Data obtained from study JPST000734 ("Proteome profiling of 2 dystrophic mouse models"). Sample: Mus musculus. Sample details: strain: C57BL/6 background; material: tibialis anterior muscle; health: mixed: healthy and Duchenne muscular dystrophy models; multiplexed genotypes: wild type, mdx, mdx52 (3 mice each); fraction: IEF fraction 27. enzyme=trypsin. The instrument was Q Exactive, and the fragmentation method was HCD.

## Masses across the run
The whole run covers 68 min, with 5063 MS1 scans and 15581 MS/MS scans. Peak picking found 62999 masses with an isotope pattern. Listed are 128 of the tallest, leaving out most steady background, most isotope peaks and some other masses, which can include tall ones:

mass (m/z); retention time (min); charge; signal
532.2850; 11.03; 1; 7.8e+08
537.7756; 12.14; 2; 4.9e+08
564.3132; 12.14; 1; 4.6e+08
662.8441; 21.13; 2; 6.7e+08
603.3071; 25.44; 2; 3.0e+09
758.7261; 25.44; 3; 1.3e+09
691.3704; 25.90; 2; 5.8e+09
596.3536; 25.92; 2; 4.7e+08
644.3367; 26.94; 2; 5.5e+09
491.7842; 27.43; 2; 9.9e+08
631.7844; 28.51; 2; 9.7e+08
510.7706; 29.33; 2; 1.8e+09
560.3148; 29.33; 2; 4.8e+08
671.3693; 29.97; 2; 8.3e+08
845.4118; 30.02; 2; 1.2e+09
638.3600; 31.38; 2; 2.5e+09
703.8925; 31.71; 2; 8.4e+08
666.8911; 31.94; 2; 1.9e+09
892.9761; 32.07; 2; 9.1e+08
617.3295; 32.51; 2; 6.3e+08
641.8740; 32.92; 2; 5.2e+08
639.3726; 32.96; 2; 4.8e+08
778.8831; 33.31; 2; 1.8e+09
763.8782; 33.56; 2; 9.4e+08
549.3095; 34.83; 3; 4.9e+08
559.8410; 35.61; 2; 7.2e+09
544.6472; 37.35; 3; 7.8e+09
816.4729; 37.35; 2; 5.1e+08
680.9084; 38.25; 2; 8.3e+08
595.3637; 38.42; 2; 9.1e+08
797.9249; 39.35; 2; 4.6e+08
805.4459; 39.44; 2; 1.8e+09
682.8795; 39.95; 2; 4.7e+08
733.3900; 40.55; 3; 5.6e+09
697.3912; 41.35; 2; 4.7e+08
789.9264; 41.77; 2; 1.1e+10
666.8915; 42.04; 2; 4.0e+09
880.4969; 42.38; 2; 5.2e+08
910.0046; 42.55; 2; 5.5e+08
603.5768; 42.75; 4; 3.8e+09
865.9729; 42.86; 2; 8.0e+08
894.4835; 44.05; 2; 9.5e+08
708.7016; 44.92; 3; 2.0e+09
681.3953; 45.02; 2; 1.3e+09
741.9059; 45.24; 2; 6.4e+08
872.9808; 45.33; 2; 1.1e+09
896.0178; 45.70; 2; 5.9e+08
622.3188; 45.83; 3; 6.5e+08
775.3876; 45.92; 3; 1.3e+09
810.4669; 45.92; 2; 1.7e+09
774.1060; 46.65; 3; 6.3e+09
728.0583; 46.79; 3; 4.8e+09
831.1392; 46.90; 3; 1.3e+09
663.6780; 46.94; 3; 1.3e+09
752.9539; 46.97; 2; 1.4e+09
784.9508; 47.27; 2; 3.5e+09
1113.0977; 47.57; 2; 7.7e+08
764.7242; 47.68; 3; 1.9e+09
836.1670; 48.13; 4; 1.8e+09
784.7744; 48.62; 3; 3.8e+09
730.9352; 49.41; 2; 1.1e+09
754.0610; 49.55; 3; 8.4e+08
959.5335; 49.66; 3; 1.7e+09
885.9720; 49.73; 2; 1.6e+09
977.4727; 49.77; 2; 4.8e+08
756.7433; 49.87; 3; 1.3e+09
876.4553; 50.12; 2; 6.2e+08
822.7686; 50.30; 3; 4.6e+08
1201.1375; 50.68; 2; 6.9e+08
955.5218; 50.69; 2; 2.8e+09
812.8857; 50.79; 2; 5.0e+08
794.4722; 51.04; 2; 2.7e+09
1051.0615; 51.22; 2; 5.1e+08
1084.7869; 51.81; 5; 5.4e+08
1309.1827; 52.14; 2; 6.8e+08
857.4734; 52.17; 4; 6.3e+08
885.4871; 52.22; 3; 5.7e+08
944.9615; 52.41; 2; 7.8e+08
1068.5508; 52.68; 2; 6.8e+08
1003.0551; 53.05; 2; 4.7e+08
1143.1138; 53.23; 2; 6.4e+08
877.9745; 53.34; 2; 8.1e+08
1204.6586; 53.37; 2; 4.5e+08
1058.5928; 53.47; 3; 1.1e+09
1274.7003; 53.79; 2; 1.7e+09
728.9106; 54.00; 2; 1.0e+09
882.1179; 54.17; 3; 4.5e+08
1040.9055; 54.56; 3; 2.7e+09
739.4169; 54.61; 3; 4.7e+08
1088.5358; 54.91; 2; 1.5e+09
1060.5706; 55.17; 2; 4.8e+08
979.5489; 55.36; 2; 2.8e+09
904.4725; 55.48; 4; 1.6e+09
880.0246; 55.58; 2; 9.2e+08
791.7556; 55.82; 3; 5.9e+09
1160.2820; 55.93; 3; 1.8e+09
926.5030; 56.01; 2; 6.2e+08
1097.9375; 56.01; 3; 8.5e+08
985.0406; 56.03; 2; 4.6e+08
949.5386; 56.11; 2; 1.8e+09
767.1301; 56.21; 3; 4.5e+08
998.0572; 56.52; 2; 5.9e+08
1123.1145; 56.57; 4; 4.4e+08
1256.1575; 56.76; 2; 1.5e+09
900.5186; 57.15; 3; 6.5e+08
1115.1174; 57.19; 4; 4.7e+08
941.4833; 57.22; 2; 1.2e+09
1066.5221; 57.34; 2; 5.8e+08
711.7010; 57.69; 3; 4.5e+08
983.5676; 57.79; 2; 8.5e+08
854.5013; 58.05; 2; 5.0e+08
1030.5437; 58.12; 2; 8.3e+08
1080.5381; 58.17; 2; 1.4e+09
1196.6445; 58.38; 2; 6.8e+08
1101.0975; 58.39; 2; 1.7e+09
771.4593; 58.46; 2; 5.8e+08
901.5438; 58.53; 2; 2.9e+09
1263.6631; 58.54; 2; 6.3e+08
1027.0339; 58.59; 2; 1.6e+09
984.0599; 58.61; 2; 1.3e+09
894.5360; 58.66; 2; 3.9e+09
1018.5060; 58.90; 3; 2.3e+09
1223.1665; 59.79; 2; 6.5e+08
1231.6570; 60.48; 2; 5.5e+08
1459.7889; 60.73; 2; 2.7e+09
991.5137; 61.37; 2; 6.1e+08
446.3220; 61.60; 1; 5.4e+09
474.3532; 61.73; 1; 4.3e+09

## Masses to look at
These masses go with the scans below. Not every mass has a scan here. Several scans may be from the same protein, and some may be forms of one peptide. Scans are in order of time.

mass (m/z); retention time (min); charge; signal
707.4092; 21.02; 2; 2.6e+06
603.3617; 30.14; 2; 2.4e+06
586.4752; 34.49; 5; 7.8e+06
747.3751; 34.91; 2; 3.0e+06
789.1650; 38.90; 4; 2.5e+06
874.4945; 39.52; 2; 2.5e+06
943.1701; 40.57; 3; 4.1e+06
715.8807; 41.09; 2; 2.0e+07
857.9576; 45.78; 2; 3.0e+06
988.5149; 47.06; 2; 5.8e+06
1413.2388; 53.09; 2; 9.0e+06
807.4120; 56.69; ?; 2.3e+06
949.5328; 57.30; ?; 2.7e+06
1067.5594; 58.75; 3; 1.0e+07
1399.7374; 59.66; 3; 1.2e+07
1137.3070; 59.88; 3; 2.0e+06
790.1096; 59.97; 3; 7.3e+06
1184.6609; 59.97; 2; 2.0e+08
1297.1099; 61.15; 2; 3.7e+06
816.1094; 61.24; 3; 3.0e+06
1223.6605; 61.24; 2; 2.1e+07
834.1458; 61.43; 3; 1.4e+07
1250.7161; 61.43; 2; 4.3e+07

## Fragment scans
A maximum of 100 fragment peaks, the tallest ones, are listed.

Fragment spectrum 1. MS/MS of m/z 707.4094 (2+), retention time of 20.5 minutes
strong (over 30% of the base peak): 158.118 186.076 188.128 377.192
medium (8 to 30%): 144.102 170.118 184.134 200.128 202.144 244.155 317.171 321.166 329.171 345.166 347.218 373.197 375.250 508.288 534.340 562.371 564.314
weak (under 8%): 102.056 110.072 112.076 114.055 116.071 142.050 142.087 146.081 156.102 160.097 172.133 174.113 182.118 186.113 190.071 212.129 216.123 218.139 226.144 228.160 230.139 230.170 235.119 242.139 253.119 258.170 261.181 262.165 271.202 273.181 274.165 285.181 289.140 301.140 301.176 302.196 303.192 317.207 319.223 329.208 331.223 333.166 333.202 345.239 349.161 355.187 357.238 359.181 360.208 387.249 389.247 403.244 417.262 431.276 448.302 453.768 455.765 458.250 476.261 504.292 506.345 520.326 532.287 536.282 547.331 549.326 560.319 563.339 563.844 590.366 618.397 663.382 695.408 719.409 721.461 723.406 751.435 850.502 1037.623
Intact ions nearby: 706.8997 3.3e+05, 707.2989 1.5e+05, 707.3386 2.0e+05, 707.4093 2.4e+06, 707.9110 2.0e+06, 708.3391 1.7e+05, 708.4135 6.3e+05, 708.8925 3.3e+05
Peak identities: no assignments
Peptide: unassigned

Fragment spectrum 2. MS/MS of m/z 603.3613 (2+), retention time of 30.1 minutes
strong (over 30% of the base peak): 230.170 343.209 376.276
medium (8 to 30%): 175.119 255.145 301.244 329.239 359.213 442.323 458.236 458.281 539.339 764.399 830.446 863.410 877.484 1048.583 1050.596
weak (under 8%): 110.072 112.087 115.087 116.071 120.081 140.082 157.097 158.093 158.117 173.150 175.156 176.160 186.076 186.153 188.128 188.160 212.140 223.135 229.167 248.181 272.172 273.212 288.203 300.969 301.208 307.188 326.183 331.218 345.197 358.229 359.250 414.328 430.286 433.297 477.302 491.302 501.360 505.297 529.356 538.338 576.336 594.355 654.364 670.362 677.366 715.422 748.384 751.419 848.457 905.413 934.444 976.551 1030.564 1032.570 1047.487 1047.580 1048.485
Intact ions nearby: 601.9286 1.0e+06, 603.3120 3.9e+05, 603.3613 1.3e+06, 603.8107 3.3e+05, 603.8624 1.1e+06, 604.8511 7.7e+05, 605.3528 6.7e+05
Peak identities: 376.276: y1+ +K(tmt), 491.302: y2+ +D, 677.366: y4+ +GE, 764.399: y5+ +S, 877.484: y6+ +L, 329.239: b1+ +(tmt)-V, 442.323: b2+ +L, 529.356: b3+ +S, 715.422: b5+ +GE, 830.446: b6+ +D, 359.250: y1-NH3+, 301.244: a1+, 414.328: a2+, 501.360: a3+, 594.355: prec-H2O++, 230.170: intact tag
Peptide: (tmt)-VLSGEDK(tmt) - fairly confident, 95%
From: Hemoglobin subunit alpha (Hba, P01942) (or a close relative)

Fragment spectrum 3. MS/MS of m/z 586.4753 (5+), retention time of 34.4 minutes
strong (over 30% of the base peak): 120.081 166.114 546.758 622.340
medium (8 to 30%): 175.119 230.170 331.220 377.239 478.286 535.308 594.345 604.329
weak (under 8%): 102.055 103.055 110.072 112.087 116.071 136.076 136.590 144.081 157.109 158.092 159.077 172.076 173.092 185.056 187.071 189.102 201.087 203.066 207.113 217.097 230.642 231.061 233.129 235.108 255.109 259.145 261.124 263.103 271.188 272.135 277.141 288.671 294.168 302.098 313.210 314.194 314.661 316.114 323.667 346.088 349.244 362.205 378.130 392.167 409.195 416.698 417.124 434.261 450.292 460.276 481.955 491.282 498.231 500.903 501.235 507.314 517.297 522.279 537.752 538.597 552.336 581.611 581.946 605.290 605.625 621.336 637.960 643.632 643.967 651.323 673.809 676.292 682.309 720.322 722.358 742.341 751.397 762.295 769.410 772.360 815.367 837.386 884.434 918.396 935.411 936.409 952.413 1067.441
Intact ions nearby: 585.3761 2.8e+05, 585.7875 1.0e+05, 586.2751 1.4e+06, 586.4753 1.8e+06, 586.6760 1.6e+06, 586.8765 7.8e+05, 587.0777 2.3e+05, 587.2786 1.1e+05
Peak identities: 175.119: y1+ +R, 331.220: y2+ +R, 166.114: y2++, 259.145: y4++ +AD, 323.667: y5++ +E, 416.698: y7++ +GE, 498.231: y8++ +Y, 546.758: y9++ +P, 500.903: y12+++ +HRD, 538.597: y13+++ +I, 581.611: y14+++ +E, 605.290: y15+++ +A, 643.632: y16+++ +D, 720.322: y18+++ +DD, 377.239: b1+ +(tmt)-F, 478.286: b2+ +T, 535.308: b3+ +G, 622.340: b4+ +S, 769.410: b5+ +F, 884.434: b6+ +D, 157.109: y1-H2O+, 158.092: y1-NH3+, 313.210: y2-H2O+, 314.194: y2-NH3+, 314.661: y5-H2O++, 815.367: y7-NH3+, 537.752: y9-H2O++, 673.809: y11-NH3++, 742.341: y12-NH3++, 460.276: b2-H2O+, 517.297: b3-H2O+, 604.329: b4-H2O+, 751.397: b5-H2O+, 349.244: a1+, 450.292: a2+, 507.314: a3+, 594.345: a4+, 159.077: internal-TG, 173.092: internal-AE-CO, 187.071: internal-DA, 201.087: internal-AE, 203.066: internal-DD-CO, 207.113: internal-SF-CO, 217.097: internal-SF-H2O, 231.061: internal-DD, 233.129: internal-PY-CO, 235.108: internal-SF, 261.124: internal-PY, 263.103: internal-FD, 272.135: internal-RD, 294.168: internal-HR, 302.098: internal-DDA, 316.114: internal-DAE, 346.088: internal-DDD, 378.130: internal-FDD, 409.195: internal-HRD, 417.124: internal-DDDA, 522.279: internal-IHRD, 102.055: E immonium, 110.072: H immonium, 112.087: R-NH3 immonium, 120.081: F immonium, 136.076: Y immonium, 230.170: intact tag, 501.235: y12+++ isotope, 581.946: y14+++ isotope, 605.625: y15+++ isotope, 643.967: y16+++ isotope
Peptide: (tmt)-FTGSFDDDAEIHRDPYGEEADRR isolated at M+1 - confident, 99%
From: Protein transport protein Sec16A (Sec16a, E9QAT4)

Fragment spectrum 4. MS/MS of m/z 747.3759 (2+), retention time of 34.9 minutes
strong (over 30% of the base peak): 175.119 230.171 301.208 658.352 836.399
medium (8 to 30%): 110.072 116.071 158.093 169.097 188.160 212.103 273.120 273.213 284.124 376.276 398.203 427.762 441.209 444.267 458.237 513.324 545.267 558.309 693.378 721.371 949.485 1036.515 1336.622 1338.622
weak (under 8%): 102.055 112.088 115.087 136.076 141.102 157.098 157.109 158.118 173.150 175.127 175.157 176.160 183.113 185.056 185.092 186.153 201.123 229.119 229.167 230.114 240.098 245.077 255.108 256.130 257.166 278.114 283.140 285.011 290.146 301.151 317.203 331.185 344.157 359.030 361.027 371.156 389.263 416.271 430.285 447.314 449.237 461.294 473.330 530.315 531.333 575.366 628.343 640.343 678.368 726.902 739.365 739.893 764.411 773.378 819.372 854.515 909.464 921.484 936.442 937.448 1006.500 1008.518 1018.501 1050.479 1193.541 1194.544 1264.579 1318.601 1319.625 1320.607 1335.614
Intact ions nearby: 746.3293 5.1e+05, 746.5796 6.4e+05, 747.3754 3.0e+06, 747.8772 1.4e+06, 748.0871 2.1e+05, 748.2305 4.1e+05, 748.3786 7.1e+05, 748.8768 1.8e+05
Peak identities: 175.119: y1+ +R, 290.146: y2+ +D, 458.237: y4+ +PA, 545.267: y5+ +S, 658.352: y6+ +I, 773.378: y7+ +D, 936.442: y8+ +Y, 1050.479: y9+ +N, 1193.541: y10+ +E(me), 301.208: b1+ +(tmt)-A, 444.267: b2+ +E(me), 558.309: b3+ +N, 721.371: b4+ +Y, 836.399: b5+ +D, 949.485: b6+ +I, 1036.515: b7+ +S, 1319.625: b10+ +PAD, 157.109: y1-H2O+, 158.093: y1-NH3+, 273.120: y2-NH3+, 344.157: y3-NH3+, 441.209: y4-NH3+, 640.343: y6-H2O+, 819.372: b5-NH3+, 1018.501: b7-H2O+, 273.213: a1+, 416.271: a2+, 530.315: a3+, 693.378: a4+, 921.484: a6+, 1008.518: a7+, 141.102: internal-PA-CO, 157.098: internal-SP-CO, 169.097: internal-PA, 183.113: internal-IS-H2O, 185.092: internal-SP, 201.123: internal-IS, 229.119: internal-DI, 256.130: internal-SPA, 278.114: internal-NY, 284.124: internal-PAD, 371.156: internal-SPAD, 112.088: R-NH3 immonium, 136.076: Y immonium, 230.171: intact tag, 937.448: y8+ isotope
Peptide: (tmt)-AE(me)NYDISPADR - fairly confident, 90%
From: Ubiquitin-like modifier-activating enzyme 1 (Uba1, Q02053)

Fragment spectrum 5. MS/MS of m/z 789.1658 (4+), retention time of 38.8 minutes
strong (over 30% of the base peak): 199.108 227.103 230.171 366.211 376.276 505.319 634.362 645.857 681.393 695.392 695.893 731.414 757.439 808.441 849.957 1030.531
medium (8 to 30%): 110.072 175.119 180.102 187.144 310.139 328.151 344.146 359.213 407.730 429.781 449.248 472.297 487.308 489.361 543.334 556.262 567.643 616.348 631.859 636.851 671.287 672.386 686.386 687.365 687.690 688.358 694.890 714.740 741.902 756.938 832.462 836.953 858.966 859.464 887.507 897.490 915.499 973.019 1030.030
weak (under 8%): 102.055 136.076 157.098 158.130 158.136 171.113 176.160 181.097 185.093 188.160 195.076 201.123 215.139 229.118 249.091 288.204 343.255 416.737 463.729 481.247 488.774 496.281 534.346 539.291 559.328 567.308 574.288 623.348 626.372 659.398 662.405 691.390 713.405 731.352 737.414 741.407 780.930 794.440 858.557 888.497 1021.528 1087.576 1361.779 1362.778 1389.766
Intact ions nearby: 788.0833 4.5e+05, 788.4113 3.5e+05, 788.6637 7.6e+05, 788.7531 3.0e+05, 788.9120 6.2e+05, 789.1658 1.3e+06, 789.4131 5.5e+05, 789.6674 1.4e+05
Peak identities: 376.276: y1+ +K(tmt), 505.319: y2+ +E, 634.362: y3+ +E, 731.414: y4+ +P, 366.211: y4++, 832.462: y5+ +T, 416.737: y5++, 858.557: b3+ +(tmt)-K(tmt)RD, 429.781: b3++, 645.857: b7++, 1389.766: b8+ +V, 695.392: b8++, 496.281: b9+++ +P, 808.441: b10++ +E, 539.291: b10+++, 858.966: b11++ +T, 915.499: b12++ +I, 973.019: b13++ +D, 1030.531: b14++ +D, 487.308: y2-H2O+, 616.348: y3-H2O+, 713.405: y4-H2O+, 407.730: y5-H2O++, 481.247: y6-H2O++, 636.851: b7-H2O++, 686.386: b8-H2O++, 849.957: b11-H2O++, 1021.528: b14-H2O++, 1361.779: a8+, 171.113: internal-TP-CO, 181.097: internal-TP-H2O, 187.144: internal-TI-CO, 199.108: internal-TP, 201.123: internal-ID-CO, 215.139: internal-TI, 227.103: internal-PE, 229.118: internal-ID, 249.091: internal-M(ox)T, 310.139: internal-PET-H2O, 328.151: internal-PET, 344.146: internal-IDD, 556.262: internal-PETID, 671.287: internal-PETIDD, 102.055: E immonium, 230.171: intact tag, 695.893: b8++ isotope, 859.464: b11++ isotope, 1362.778: a8+ isotope
Peptide: (tmt)-K(tmt)RDEESSVPETIDDLM(ox)TPEEK(tmt) isolated at M+2 - confident, 99%
From: Intermembrane lipid transfer protein VPS13C (Vps13c, Q8BX70)

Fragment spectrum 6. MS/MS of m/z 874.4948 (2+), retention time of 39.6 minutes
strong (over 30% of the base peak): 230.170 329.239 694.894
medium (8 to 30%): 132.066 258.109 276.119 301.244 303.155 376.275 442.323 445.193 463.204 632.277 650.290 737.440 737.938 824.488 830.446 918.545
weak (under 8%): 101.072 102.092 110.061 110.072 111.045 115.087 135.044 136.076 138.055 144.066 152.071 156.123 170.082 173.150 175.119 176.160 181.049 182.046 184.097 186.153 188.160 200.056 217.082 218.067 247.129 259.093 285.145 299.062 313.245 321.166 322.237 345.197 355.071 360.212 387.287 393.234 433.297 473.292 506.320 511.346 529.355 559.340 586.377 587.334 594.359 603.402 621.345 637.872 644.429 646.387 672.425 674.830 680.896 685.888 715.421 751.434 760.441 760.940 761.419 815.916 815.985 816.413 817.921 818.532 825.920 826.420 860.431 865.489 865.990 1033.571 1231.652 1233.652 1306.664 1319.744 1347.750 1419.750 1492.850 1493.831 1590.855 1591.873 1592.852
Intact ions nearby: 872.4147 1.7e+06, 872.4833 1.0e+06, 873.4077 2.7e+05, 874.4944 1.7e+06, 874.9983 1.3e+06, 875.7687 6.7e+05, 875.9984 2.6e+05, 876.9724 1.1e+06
Relative to scan 2, this peptide measures about 542.27 Da heavier. Shared peaks include that scan's b1+, b2+, b3+, b5+, b6+ and y1+. Moved by the same mass: scan 2's y2+ to 1033.571 (y6+ here), y5+ to 1306.664 (y9+ here), y6+ to 1419.750 (y10+ here).
Peak identities: 376.275: y1+ +K(tmt), 603.402: y3+ +NI, 918.545: y5+ +K(succ)S, 1033.571: y6+ +D, 1306.664: y9+ +SGE, 1419.750: y10+ +L, 329.239: b1+ +(tmt)-V, 442.323: b2+ +L, 529.355: b3+ +S, 586.377: b4+ +G, 715.421: b5+ +E, 830.446: b6+ +D, 672.425: y4-H2O+, 511.346: b3-H2O+, 301.244: a1+, 865.489: prec-H2O++, 865.990: prec-NH3++, 230.170: intact tag
Peptide: (tmt)-VLSGEDK(succ)SNIK(tmt) - fairly confident, 90%
From: Hemoglobin subunit alpha (Hba, P01942) (or a close relative)

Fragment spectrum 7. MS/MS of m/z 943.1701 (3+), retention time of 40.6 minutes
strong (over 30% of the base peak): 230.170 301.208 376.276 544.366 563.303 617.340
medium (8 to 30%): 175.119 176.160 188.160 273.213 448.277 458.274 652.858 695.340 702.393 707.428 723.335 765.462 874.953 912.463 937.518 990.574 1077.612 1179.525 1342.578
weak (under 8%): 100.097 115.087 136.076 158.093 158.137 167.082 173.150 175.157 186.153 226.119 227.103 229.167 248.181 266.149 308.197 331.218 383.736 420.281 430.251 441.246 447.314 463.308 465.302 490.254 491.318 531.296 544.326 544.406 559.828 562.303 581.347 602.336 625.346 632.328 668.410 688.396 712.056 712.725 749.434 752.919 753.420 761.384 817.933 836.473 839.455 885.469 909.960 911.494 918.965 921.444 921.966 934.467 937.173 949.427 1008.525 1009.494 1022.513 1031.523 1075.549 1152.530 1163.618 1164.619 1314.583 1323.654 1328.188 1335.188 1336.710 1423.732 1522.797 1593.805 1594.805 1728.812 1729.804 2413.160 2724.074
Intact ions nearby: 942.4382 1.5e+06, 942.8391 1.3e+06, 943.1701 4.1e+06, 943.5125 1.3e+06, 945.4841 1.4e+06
Peak identities: 175.119: y1+ +R, 458.274: y4+ +PSV, 668.410: y6+ +PL, 765.462: y7+ +P, 990.574: y9+ +PQ, 1077.612: y10+ +S, 301.208: b1+ +(tmt)-A, 430.251: b2+ +E, 531.296: b3+ +T, 761.384: b5+ +TE, 559.828: b6++ +K(tmt), 617.340: b7++ +D, 652.858: b8++ +A, 702.393: b9++ +V, 752.919: b10++ +T, 874.953: b12++ +ED, 158.093: y1-NH3+, 441.246: y4-NH3+, 909.960: b13-NH3++, 1022.513: b15-NH3++, 273.213: a1+, 308.197: internal-PPL, 544.326: internal-K(tmt)DA, 602.336: internal-EK(tmt)D, 230.170: intact tag, 753.420: b10++ isotope
Peptide: (tmt)-AETTEK(tmt)DAVTEDSPQPPLPSVR isolated at M+2 - confident, 99%
From: TP53-binding protein 1 (Tp53bp1, P70399)

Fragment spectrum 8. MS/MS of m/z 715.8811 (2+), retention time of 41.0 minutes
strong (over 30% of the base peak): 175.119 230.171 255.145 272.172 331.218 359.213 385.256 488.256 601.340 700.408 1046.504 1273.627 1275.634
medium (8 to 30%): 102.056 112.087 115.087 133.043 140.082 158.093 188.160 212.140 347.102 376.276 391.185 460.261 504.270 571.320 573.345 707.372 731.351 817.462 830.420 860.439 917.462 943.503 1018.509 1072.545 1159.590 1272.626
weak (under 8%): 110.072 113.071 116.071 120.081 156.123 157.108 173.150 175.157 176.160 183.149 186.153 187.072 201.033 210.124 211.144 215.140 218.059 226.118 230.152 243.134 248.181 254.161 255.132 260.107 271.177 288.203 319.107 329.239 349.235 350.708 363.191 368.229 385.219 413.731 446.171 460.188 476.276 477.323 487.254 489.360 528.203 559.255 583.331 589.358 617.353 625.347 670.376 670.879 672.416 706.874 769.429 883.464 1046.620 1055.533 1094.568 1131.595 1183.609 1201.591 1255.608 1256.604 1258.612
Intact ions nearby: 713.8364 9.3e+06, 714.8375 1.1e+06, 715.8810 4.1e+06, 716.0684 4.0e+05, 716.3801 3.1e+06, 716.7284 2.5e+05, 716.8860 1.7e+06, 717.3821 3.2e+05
Peak identities: 175.119: y1+ +R, 272.172: y2+ +P, 385.256: y3+ +L, 571.320: y5+ +GE, 731.351: y6+ +C(cam), 830.420: y7+ +V, 943.503: y8+ +L, 1072.545: y9+ +E, 359.213: b1+ +(tmt)-E, 488.256: b2+ +E, 601.340: b3+ +L, 700.408: b4+ +V, 860.439: b5+ +C(cam), 917.462: b6+ +G, 1046.504: b7+ +E, 1159.590: b8+ +L, 157.108: y1-H2O+, 158.093: y1-NH3+, 254.161: y2-H2O+, 255.145: y2-NH3+, 368.229: y3-NH3+, 583.331: b3-H2O+, 331.218: a1+, 460.261: a2+, 573.345: a3+, 672.416: a4+, 1018.509: a7+, 1131.595: a8+, 706.874: prec-H2O++, 707.372: prec-NH3++, 183.149: internal-LP-CO, 187.072: internal-GE, 211.144: internal-LP, 215.140: internal-EL-CO, 218.059: internal-C(cam)G, 243.134: internal-EL, 260.107: internal-VC(cam), 347.102: internal-C(cam)GE, 446.171: internal-VC(cam)GE, 460.188: internal-C(cam)GEL, 102.056: E immonium, 112.087: R-NH3 immonium, 133.043: C(cam) immonium, 230.171: intact tag
Peptide: (tmt)-EELVC(cam)GELPR - confident, 99%
From: Xin actin-binding repeat-containing protein 1 (Xirp1, O70373)

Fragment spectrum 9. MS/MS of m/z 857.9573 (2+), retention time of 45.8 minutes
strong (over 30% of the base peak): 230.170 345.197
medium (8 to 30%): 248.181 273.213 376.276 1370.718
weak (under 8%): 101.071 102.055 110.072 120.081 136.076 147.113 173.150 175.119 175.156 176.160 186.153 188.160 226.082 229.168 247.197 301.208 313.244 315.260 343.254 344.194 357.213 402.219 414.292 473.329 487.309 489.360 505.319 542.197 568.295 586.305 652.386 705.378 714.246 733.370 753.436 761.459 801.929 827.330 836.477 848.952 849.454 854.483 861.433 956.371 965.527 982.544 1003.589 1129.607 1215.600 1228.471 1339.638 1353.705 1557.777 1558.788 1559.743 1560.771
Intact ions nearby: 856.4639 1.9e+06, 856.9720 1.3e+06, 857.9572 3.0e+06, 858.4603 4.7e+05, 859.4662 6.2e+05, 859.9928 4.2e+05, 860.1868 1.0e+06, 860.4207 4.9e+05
Peak identities: 376.276: y1+ +K(tmt), 505.319: y2+ +E, 652.386: y3+ +F, 753.436: y4+ +T, 854.483: y5+ +T, 982.544: y6+ +Q, 1129.607: y7+ +F, 1370.718: y10+ +GPS, 345.197: b1+ +(tmt)-N(deam), 402.219: b2+ +G, 586.305: b4+ +PS, 733.370: b5+ +F, 861.433: b6+ +Q, 1339.638: b10+, 487.309: y2-H2O+, 836.477: y5-H2O+, 568.295: b4-H2O+, 705.378: a5+, 848.952: prec-H2O++, 101.071: Q immonium, 102.055: E immonium, 120.081: F immonium, 230.170: intact tag, 849.454: prec-H2O++ isotope
Peptide: (tmt)-N(deam)GPSFQTTFEK(tmt) - confident, 99%
From: Intermembrane lipid transfer protein VPS13C (Vps13c, Q8BX70)

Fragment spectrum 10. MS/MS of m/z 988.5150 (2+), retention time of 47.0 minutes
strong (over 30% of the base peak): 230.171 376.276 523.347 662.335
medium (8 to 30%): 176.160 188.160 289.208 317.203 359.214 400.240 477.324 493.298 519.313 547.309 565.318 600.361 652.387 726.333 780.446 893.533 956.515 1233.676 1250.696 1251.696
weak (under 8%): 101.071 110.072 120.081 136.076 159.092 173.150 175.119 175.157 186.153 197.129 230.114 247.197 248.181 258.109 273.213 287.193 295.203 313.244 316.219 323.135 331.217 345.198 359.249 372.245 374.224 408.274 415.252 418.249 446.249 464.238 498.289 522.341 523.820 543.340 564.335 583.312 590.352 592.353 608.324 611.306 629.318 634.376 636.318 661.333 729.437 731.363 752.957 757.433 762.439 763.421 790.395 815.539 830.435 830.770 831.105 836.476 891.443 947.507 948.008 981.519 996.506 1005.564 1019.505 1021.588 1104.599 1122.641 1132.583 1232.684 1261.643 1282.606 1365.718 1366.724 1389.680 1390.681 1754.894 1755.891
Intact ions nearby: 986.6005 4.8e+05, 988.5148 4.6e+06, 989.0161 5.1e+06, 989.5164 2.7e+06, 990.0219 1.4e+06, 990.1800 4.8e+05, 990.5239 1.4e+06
Peak identities: 376.276: y1+ +K(tmt), 523.347: y2+ +F, 652.387: y3+ +E, 780.446: y4+ +Q, 893.533: y5+ +I, 1021.588: y6+ +Q, 1122.641: y7+ +T, 1250.696: y8+ +Q, 1365.718: y9+ +D, 317.203: b1+ +(tmt)-S, 464.238: b2+ +M(ox), 611.306: b3+ +F, 726.333: b4+ +D, 359.249: y1-NH3+, 634.376: y3-H2O+, 762.439: y4-H2O+, 763.421: y4-NH3+, 1232.684: y8-H2O+, 1233.676: y8-NH3+, 400.240: b2-CH4SO+, 547.309: b3-CH4SO+, 662.335: b4-CH4SO+, 790.395: b5-CH4SO+, 891.443: b6-CH4SO+, 1019.505: b7-CH4SO+, 1132.583: b8-CH4SO+, 1389.680: b10-CH4SO+, 289.208: a1+, 583.312: a3+, 956.515: prec-CH4SO++, 101.071: Q immonium, 120.081: F immonium, 230.171: intact tag, 1251.696: y8+ isotope, 1366.724: y9+ isotope
Peptide: (tmt)-SM(ox)FDQTQIQEFK(tmt) - confident, 99%
From: Myosin regulatory light chain 11 (Myl11, P97457)

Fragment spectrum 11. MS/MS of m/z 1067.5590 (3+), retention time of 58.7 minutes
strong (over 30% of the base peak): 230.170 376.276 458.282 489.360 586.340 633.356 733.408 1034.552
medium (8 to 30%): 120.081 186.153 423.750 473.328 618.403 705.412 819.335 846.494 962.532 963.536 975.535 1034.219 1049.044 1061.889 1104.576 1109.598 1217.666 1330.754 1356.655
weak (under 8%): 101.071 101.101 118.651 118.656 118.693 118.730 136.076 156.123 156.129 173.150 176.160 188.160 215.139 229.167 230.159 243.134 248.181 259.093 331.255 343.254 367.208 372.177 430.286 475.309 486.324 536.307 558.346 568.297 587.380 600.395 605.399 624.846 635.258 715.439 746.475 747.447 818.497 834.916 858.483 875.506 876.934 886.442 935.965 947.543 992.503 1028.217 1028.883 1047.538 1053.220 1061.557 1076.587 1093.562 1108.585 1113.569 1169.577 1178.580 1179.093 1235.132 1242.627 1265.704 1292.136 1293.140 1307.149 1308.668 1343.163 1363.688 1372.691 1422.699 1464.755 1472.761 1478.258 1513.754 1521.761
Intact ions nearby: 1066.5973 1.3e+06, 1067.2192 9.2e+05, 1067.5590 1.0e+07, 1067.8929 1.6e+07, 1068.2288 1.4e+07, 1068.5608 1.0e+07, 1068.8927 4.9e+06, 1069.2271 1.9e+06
Peak identities: 376.276: y1+ +K(tmt), 489.360: y2+ +I, 618.403: y3+ +E, 747.447: y4+ +E, 875.506: y5+ +Q, 962.532: y6+ +S, 1109.598: y7+ +F, 1265.704: y8+ +R, 633.356: y8++, 834.916: y11++ +QC(cam)D, 935.965: y13++ +TT, 992.503: y14++ +L, 1049.044: y15++ +L, 1113.569: y16++ +E, 458.282: b1+ +(tmt)-K(succ), 586.340: b2+ +Q, 733.408: b3+ +F, 367.208: b3++, 846.494: b4+ +L, 423.750: b4++, 975.535: b5+ +E, 1104.576: b6+ +E, 1217.666: b7+ +L, 1330.754: b8+ +L, 1292.136: b18++, 1356.655: b19++ +E, 600.395: y3-H2O+, 858.483: y5-NH3+, 624.846: y8-NH3++, 1169.577: y17-NH3++, 430.286: a1+, 558.346: a2+, 705.412: a3+, 818.497: a4+, 947.543: a5+, 1076.587: a6+, 1061.557: prec-H2O+++, 1061.889: prec-NH3+++, 215.139: internal-LT, 243.134: internal-LE, 259.093: internal-EE, 372.177: internal-LEE, 101.071: Q immonium, 120.081: F immonium, 230.170: intact tag, 963.536: y6+ isotope
Peptide: (tmt)-K(succ)QFLEELLTTQC(cam)DRFSQEEIK(tmt) - fairly confident, 90%
From: Myosin regulatory light chain 11 (Myl11, P97457)

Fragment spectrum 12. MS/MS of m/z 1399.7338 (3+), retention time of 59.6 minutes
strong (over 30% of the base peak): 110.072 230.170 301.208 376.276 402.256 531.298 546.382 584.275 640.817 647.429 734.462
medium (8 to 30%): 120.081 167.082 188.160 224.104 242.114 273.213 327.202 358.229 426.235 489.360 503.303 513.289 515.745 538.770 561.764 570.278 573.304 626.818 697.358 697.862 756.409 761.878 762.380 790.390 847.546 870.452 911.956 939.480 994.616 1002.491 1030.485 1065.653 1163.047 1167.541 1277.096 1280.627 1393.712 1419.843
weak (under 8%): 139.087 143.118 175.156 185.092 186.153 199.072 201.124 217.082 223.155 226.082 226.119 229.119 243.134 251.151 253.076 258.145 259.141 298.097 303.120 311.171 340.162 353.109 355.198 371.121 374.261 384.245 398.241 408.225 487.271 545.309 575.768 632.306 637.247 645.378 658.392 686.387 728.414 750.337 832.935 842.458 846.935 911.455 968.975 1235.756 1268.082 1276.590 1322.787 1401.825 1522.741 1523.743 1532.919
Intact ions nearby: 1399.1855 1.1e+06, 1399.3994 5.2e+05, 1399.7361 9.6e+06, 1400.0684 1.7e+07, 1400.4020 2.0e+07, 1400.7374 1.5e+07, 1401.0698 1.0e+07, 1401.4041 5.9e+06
Peak identities: 376.276: y1+ +K(tmt), 489.360: y2+ +L, 546.382: y3+ +G, 647.429: y4+ +T, 734.462: y5+ +S, 847.546: y6+ +I, 994.616: y7+ +F, 1065.653: y8+ +A, 1235.756: y10+ +GL, 1322.787: y11+ +S, 1419.843: y12+ +P, 1532.919: y13+ +L, 301.208: b1+ +(tmt)-A, 402.256: b2+ +T, 531.298: b3+ +E, 756.409: b5+ +PQ, 870.452: b6+ +N, 1030.485: b7+ +C(cam), 1167.541: b8+ +H, 584.275: b8++, 1280.627: b9+ +L, 640.817: b9++, 1393.712: b10+ +I, 697.358: b10++, 1522.741: b11+ +E, 761.878: b11++, 790.390: b12++ +G, 846.935: b13++ +L, 911.455: b14++ +E, 1276.590: b21++, 1401.825: y12-H2O+, 384.245: b2-H2O+, 513.289: b3-H2O+, 575.768: b8-NH3++, 632.306: b9-NH3++, 1268.082: b21-NH3++, 273.213: a1+, 374.261: a2+, 503.303: a3+, 728.414: a5+, 842.458: a6+, 1002.491: a7+, 167.082: internal-PS-H2O, 185.092: internal-PS, 199.072: internal-SE-H2O, 201.124: internal-IS, 217.082: internal-SE, 223.155: internal-HL-CO, 224.104: internal-PSG-H2O, 226.119: internal-PQ, 229.119: internal-DI, 242.114: internal-PSG, 243.134: internal-IE, 251.151: internal-HL, 258.145: internal-SGL, 298.097: internal-C(cam)H, 340.162: internal-PQN, 355.198: internal-LPSG, 426.235: internal-PSGLA, 573.304: internal-PSGLAF, 637.247: internal-PQNC(cam)H, 750.337: internal-PQNC(cam)HL, 110.072: H immonium, 120.081: F immonium, 230.170: intact tag, 697.862: b10++ isotope, 762.380: b11++ isotope, 911.956: b14++ isotope, 1277.096: b21++ isotope, 1523.743: b11+ isotope
Peptide: (tmt)-ATEPQNC(cam)HLIEGLENGSEDIDILPSGLAFISTGLK(tmt) - confident, 99%
From: Serum paraoxonase/lactonase 3 (Pon3, Q62087)

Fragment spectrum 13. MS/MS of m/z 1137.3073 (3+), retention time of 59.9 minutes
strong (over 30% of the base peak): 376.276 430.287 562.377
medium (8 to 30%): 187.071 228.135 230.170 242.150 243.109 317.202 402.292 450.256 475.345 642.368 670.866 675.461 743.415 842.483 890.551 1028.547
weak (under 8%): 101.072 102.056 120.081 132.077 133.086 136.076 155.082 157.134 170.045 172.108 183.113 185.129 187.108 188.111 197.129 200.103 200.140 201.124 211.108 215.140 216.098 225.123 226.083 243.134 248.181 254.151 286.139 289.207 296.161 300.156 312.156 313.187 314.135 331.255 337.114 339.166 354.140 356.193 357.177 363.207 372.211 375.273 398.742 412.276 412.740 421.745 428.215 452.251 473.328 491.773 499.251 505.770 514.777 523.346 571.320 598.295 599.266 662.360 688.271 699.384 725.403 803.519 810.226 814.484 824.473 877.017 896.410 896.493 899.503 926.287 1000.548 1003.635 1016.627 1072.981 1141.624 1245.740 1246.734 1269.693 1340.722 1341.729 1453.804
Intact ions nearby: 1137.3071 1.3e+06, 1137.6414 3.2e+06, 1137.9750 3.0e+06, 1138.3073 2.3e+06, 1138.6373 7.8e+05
Peak identities: 376.276: y1+ +K(tmt), 475.345: y2+ +V, 562.377: y3+ +S, 675.461: y4+ +L, 803.519: y5+ +Q, 890.551: y6+ +S, 1003.635: y7+ +I, 1245.740: y9+ +NQ, 317.202: b1+ +(tmt)-S, 430.287: b2+ +I, 642.368: b4+ +PD, 743.415: b5+ +T, 842.483: b6+ +V, 899.503: b7+ +G, 1028.547: b8+ +E, 1141.624: b9+ +L, 1269.693: b10+ +Q, 1340.722: b11+ +A, 1453.804: b12+ +I, 412.276: b2-H2O+, 725.403: b5-H2O+, 824.473: b6-H2O+, 289.207: a1+, 402.292: a2+, 814.484: a6+, 1000.548: a8+, 157.134: internal-AI-CO, 172.108: internal-QA-CO, 183.113: internal-TV-H2O, 185.129: internal-AI, 187.071: internal-GE, 187.108: internal-SV, 200.103: internal-QA, 200.140: internal-LN-CO, 201.124: internal-TV, 215.140: internal-EL-CO, 216.098: internal-SQ, 225.123: internal-EL-H2O, 228.135: internal-LN, 242.150: internal-LQ, 243.109: internal-NQ, 243.134: internal-EL, 286.139: internal-VGE, 300.156: internal-GEL, 313.187: internal-LQA, 314.135: internal-PDT, 339.166: internal-ELN-H2O, 356.193: internal-LNQ, 357.177: internal-ELN, 428.215: internal-GELQ, 599.266: internal-PDTVGE, 101.072: Q immonium, 102.056: E immonium, 230.170: intact tag, 1246.734: y9+ isotope, 1341.729: b11+ isotope
Peptide: (tmt)-SIPDTVGELQAIELNLNQNQISQLSVK(tmt) - confident, 99%
From: Leucine-rich repeat-containing protein 57 (Lrrc57, Q9D1G5)

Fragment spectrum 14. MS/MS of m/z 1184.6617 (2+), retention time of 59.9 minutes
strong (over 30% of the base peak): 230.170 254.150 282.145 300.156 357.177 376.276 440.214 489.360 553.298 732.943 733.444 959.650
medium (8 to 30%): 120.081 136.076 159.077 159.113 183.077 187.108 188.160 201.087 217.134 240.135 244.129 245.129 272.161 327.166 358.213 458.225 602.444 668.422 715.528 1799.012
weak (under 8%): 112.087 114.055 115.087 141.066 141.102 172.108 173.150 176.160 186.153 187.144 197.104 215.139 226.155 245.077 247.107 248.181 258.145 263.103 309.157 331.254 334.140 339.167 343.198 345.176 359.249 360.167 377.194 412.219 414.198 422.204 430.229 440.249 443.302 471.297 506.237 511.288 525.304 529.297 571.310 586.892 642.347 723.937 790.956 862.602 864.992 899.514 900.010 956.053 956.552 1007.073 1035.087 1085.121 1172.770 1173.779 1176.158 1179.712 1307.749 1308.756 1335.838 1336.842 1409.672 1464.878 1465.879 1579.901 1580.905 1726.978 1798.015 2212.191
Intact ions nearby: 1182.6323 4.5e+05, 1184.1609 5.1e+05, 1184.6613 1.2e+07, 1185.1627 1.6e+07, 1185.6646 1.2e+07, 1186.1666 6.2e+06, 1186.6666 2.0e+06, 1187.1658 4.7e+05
Peak identities: 376.276: y1+ +K(tmt), 489.360: y2+ +I, 602.444: y3+ +I, 715.528: y4+ +L, 862.602: y5+ +F, 959.650: y6+ +P, 1172.770: y8+ +GR, 1335.838: y9+ +Y, 668.422: y9++, 1464.878: y10+ +E, 732.943: y10++, 1579.901: y11+ +D, 1726.978: y12+ +F, 1798.015: y13+ +A, 899.514: y13++, 956.053: y14++ +L, 1035.087: y16++ +GT, 114.055: b1+ +(ac)-A, 201.087: b2+ +S, 300.156: b3+ +V, 357.177: b4+ +G, 458.225: b5+ +T, 571.310: b6+ +L, 642.347: b7+ +A, 1409.672: b13+, 359.249: y1-NH3+, 723.937: y10-H2O++, 183.077: b2-H2O+, 282.145: b3-H2O+, 339.167: b4-H2O+, 440.214: b5-H2O+, 553.298: b6-H2O+, 272.161: a3+, 430.229: a5+, 1176.158: prec-NH3++, 141.066: internal-GT-H2O, 159.077: internal-GT, 159.113: internal-SV-CO, 187.108: internal-SV, 187.144: internal-TL-CO, 215.139: internal-TL, 217.134: internal-PF-CO, 240.135: internal-VGT-H2O, 244.129: internal-SVG, 245.077: internal-DE, 245.129: internal-PF, 258.145: internal-VGT, 263.103: internal-FD, 334.140: internal-AFD, 343.198: internal-GTLA, 345.176: internal-SVGT, 358.213: internal-PFL, 377.194: internal-YGR, 471.297: internal-PFLI, 506.237: internal-EYGR, 112.087: R-NH3 immonium, 120.081: F immonium, 136.076: Y immonium, 230.170: intact tag, 733.444: y10++ isotope, 900.010: y13++ isotope, 956.552: y14++ isotope, 1173.779: y8+ isotope, 1336.842: y9+ isotope, 1465.879: y10+ isotope, 1580.905: y11+ isotope, 1799.012: y13+ isotope
Peptide: (ac)-ASVGTLAFDEYGRPFLIIK(tmt) - confident, 99%
From: T-complex protein 1 subunit epsilon (Cct5, P80316)

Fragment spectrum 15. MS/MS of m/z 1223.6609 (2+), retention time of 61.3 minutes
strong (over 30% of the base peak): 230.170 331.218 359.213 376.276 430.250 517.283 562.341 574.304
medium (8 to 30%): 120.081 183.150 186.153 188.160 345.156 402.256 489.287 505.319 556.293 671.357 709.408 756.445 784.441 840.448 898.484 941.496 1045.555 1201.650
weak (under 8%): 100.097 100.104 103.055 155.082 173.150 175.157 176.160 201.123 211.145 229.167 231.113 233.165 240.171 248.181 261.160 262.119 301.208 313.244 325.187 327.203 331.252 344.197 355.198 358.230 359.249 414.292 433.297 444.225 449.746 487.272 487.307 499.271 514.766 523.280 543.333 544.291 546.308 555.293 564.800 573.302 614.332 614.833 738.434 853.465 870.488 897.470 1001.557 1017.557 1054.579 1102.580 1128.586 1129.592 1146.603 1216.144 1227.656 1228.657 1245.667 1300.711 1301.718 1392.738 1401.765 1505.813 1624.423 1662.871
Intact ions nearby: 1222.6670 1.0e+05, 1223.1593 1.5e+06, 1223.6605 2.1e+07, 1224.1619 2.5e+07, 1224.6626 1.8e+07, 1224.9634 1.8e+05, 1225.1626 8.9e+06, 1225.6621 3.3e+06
Peak identities: 376.276: y1+ +K(tmt), 505.319: y2+ +E, 562.341: y3+ +G, 709.408: y4+ +F, 840.448: y5+ +M, 941.496: y6+ +T, 1054.579: y7+ +L, 1201.650: y8+ +F, 1300.711: y9+ +V, 1401.765: y10+ +T, 1662.871: y12+ +NF, 359.213: b1+ +(tmt)-E, 430.250: b2+ +A, 517.283: b3+ +S, 574.304: b4+ +G, 671.357: b5+ +P, 784.441: b6+ +I, 898.484: b7+ +N, 1045.555: b8+ +F, 1146.603: b9+ +T, 1245.667: b10+ +V, 1392.738: b11+ +F, 1505.813: b12+ +L, 359.249: y1-NH3+, 487.307: y2-H2O+, 499.271: b3-H2O+, 556.293: b4-H2O+, 1128.586: b9-H2O+, 1227.656: b10-H2O+, 331.218: a1+, 402.256: a2+, 489.287: a3+, 546.308: a4+, 756.445: a6+, 870.488: a7+, 1017.557: a8+, 155.082: internal-GP, 183.150: internal-PI-CO, 201.123: internal-TV, 211.145: internal-PI, 233.165: internal-FL-CO, 261.160: internal-FL, 262.119: internal-NF, 325.187: internal-PIN, 355.198: internal-SGPI, 573.302: internal-PINFT, 120.081: F immonium, 230.170: intact tag, 1301.718: y9+ isotope
Peptide: (tmt)-EASGPINFTVFLTMFGEK(tmt) - confident, 99%
From: Myosin regulatory light chain 11 (Myl11, P97457)

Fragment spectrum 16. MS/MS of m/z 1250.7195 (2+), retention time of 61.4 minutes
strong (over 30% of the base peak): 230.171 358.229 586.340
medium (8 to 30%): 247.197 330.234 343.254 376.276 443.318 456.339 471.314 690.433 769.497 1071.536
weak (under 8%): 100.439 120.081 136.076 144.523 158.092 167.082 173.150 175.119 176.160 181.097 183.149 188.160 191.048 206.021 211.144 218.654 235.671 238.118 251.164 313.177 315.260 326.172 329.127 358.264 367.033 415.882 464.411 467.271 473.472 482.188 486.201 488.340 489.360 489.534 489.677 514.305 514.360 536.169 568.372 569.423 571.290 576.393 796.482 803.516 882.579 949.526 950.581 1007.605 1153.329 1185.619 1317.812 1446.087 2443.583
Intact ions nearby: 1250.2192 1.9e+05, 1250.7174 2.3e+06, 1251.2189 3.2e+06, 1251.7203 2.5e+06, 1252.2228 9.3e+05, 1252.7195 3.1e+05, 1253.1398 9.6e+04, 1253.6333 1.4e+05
Peak identities: 376.276: y1+ +K(tmt), 489.360: y2+ +L, 576.393: y3+ +S, 690.433: y4+ +N, 803.516: y5+ +I, 950.581: y6+ +F, 1007.605: y7+ +G, 358.229: b1+ +(tmt)-Q, 471.314: b2+ +L, 586.340: b3+ +D, 796.482: b5+ +PL, 1071.536: b7+ +C(cam)D, 358.264: y1-H2O+, 330.234: a1+, 443.318: a2+, 183.149: internal-PL-CO, 211.144: internal-PL, 326.172: internal-LDP, 486.201: internal-DPLC(cam), 514.305: internal-PLVGF, 120.081: F immonium, 230.171: intact tag
Peptide: (tmt)-QLDPLC(cam)DIPLVGFINSLK(tmt) - confident, 99%
From: U3 small nucleolar RNA-interacting protein 2 (Rrp9, Q91WM3)

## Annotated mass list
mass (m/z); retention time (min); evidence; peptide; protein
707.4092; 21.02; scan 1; no label; -
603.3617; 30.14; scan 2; (tmt)-VLSGEDK(tmt); Hba (or a close relative)
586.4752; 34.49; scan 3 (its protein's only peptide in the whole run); (tmt)-FTGSFDDDAEIHRDPYGEEADRR isolated at M+1; Sec16a (rests on one peptide)
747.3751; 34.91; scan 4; (tmt)-AE(me)NYDISPADR; Uba1
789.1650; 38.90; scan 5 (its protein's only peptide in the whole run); (tmt)-K(tmt)RDEESSVPETIDDLM(ox)TPEEK(tmt) isolated at M+2; Vps13c (rests on one peptide)
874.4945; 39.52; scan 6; (tmt)-VLSGEDK(succ)SNIK(tmt); Hba (or a close relative)
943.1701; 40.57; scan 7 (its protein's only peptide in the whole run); (tmt)-AETTEK(tmt)DAVTEDSPQPPLPSVR isolated at M+2; Tp53bp1 (rests on one peptide)
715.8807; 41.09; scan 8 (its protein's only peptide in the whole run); (tmt)-EELVC(cam)GELPR; Xirp1 (rests on one peptide)
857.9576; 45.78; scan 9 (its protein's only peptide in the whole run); (tmt)-N(deam)GPSFQTTFEK(tmt); Vps13c (rests on one peptide)
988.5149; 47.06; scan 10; (tmt)-SM(ox)FDQTQIQEFK(tmt); Myl11
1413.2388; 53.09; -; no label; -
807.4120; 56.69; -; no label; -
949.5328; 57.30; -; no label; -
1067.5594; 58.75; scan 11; (tmt)-K(succ)QFLEELLTTQC(cam)DRFSQEEIK(tmt); Myl11
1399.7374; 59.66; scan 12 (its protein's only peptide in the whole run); (tmt)-ATEPQNC(cam)HLIEGLENGSEDIDILPSGLAFISTGLK(tmt); Pon3 (rests on one peptide)
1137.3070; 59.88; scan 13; (tmt)-SIPDTVGELQAIELNLNQNQISQLSVK(tmt); Lrrc57
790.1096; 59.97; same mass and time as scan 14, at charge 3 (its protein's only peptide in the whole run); (ac)-ASVGTLAFDEYGRPFLIIK(tmt); Cct5 (rests on one peptide)
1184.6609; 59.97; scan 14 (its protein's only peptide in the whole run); (ac)-ASVGTLAFDEYGRPFLIIK(tmt); Cct5 (rests on one peptide)
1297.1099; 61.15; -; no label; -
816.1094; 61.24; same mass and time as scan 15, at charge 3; (tmt)-EASGPINFTVFLTMFGEK(tmt); Myl11
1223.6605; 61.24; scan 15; (tmt)-EASGPINFTVFLTMFGEK(tmt); Myl11
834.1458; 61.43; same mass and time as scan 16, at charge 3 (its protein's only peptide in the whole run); (tmt)-QLDPLC(cam)DIPLVGFINSLK(tmt); Rrp9 (rests on one peptide)
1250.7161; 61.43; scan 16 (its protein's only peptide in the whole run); (tmt)-QLDPLC(cam)DIPLVGFINSLK(tmt); Rrp9 (rests on one peptide)

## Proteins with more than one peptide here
- Scans 2 and 6: 2 peptides of Hemoglobin subunit alpha (Hba, P01942). These scans cover residues 2-12 of its 142 residues.
- Scans 5 and 9: 2 peptides of Intermembrane lipid transfer protein VPS13C (Vps13c, Q8BX70). These scans cover residues 484-504 and 1000-1010 of its 3748 residues.
- Scans 10, 11 and 15: 3 peptides of Myosin regulatory light chain 11 (Myl11, P97457). These scans cover residues 20-31, 73-90 and 117-137 of its 169 residues.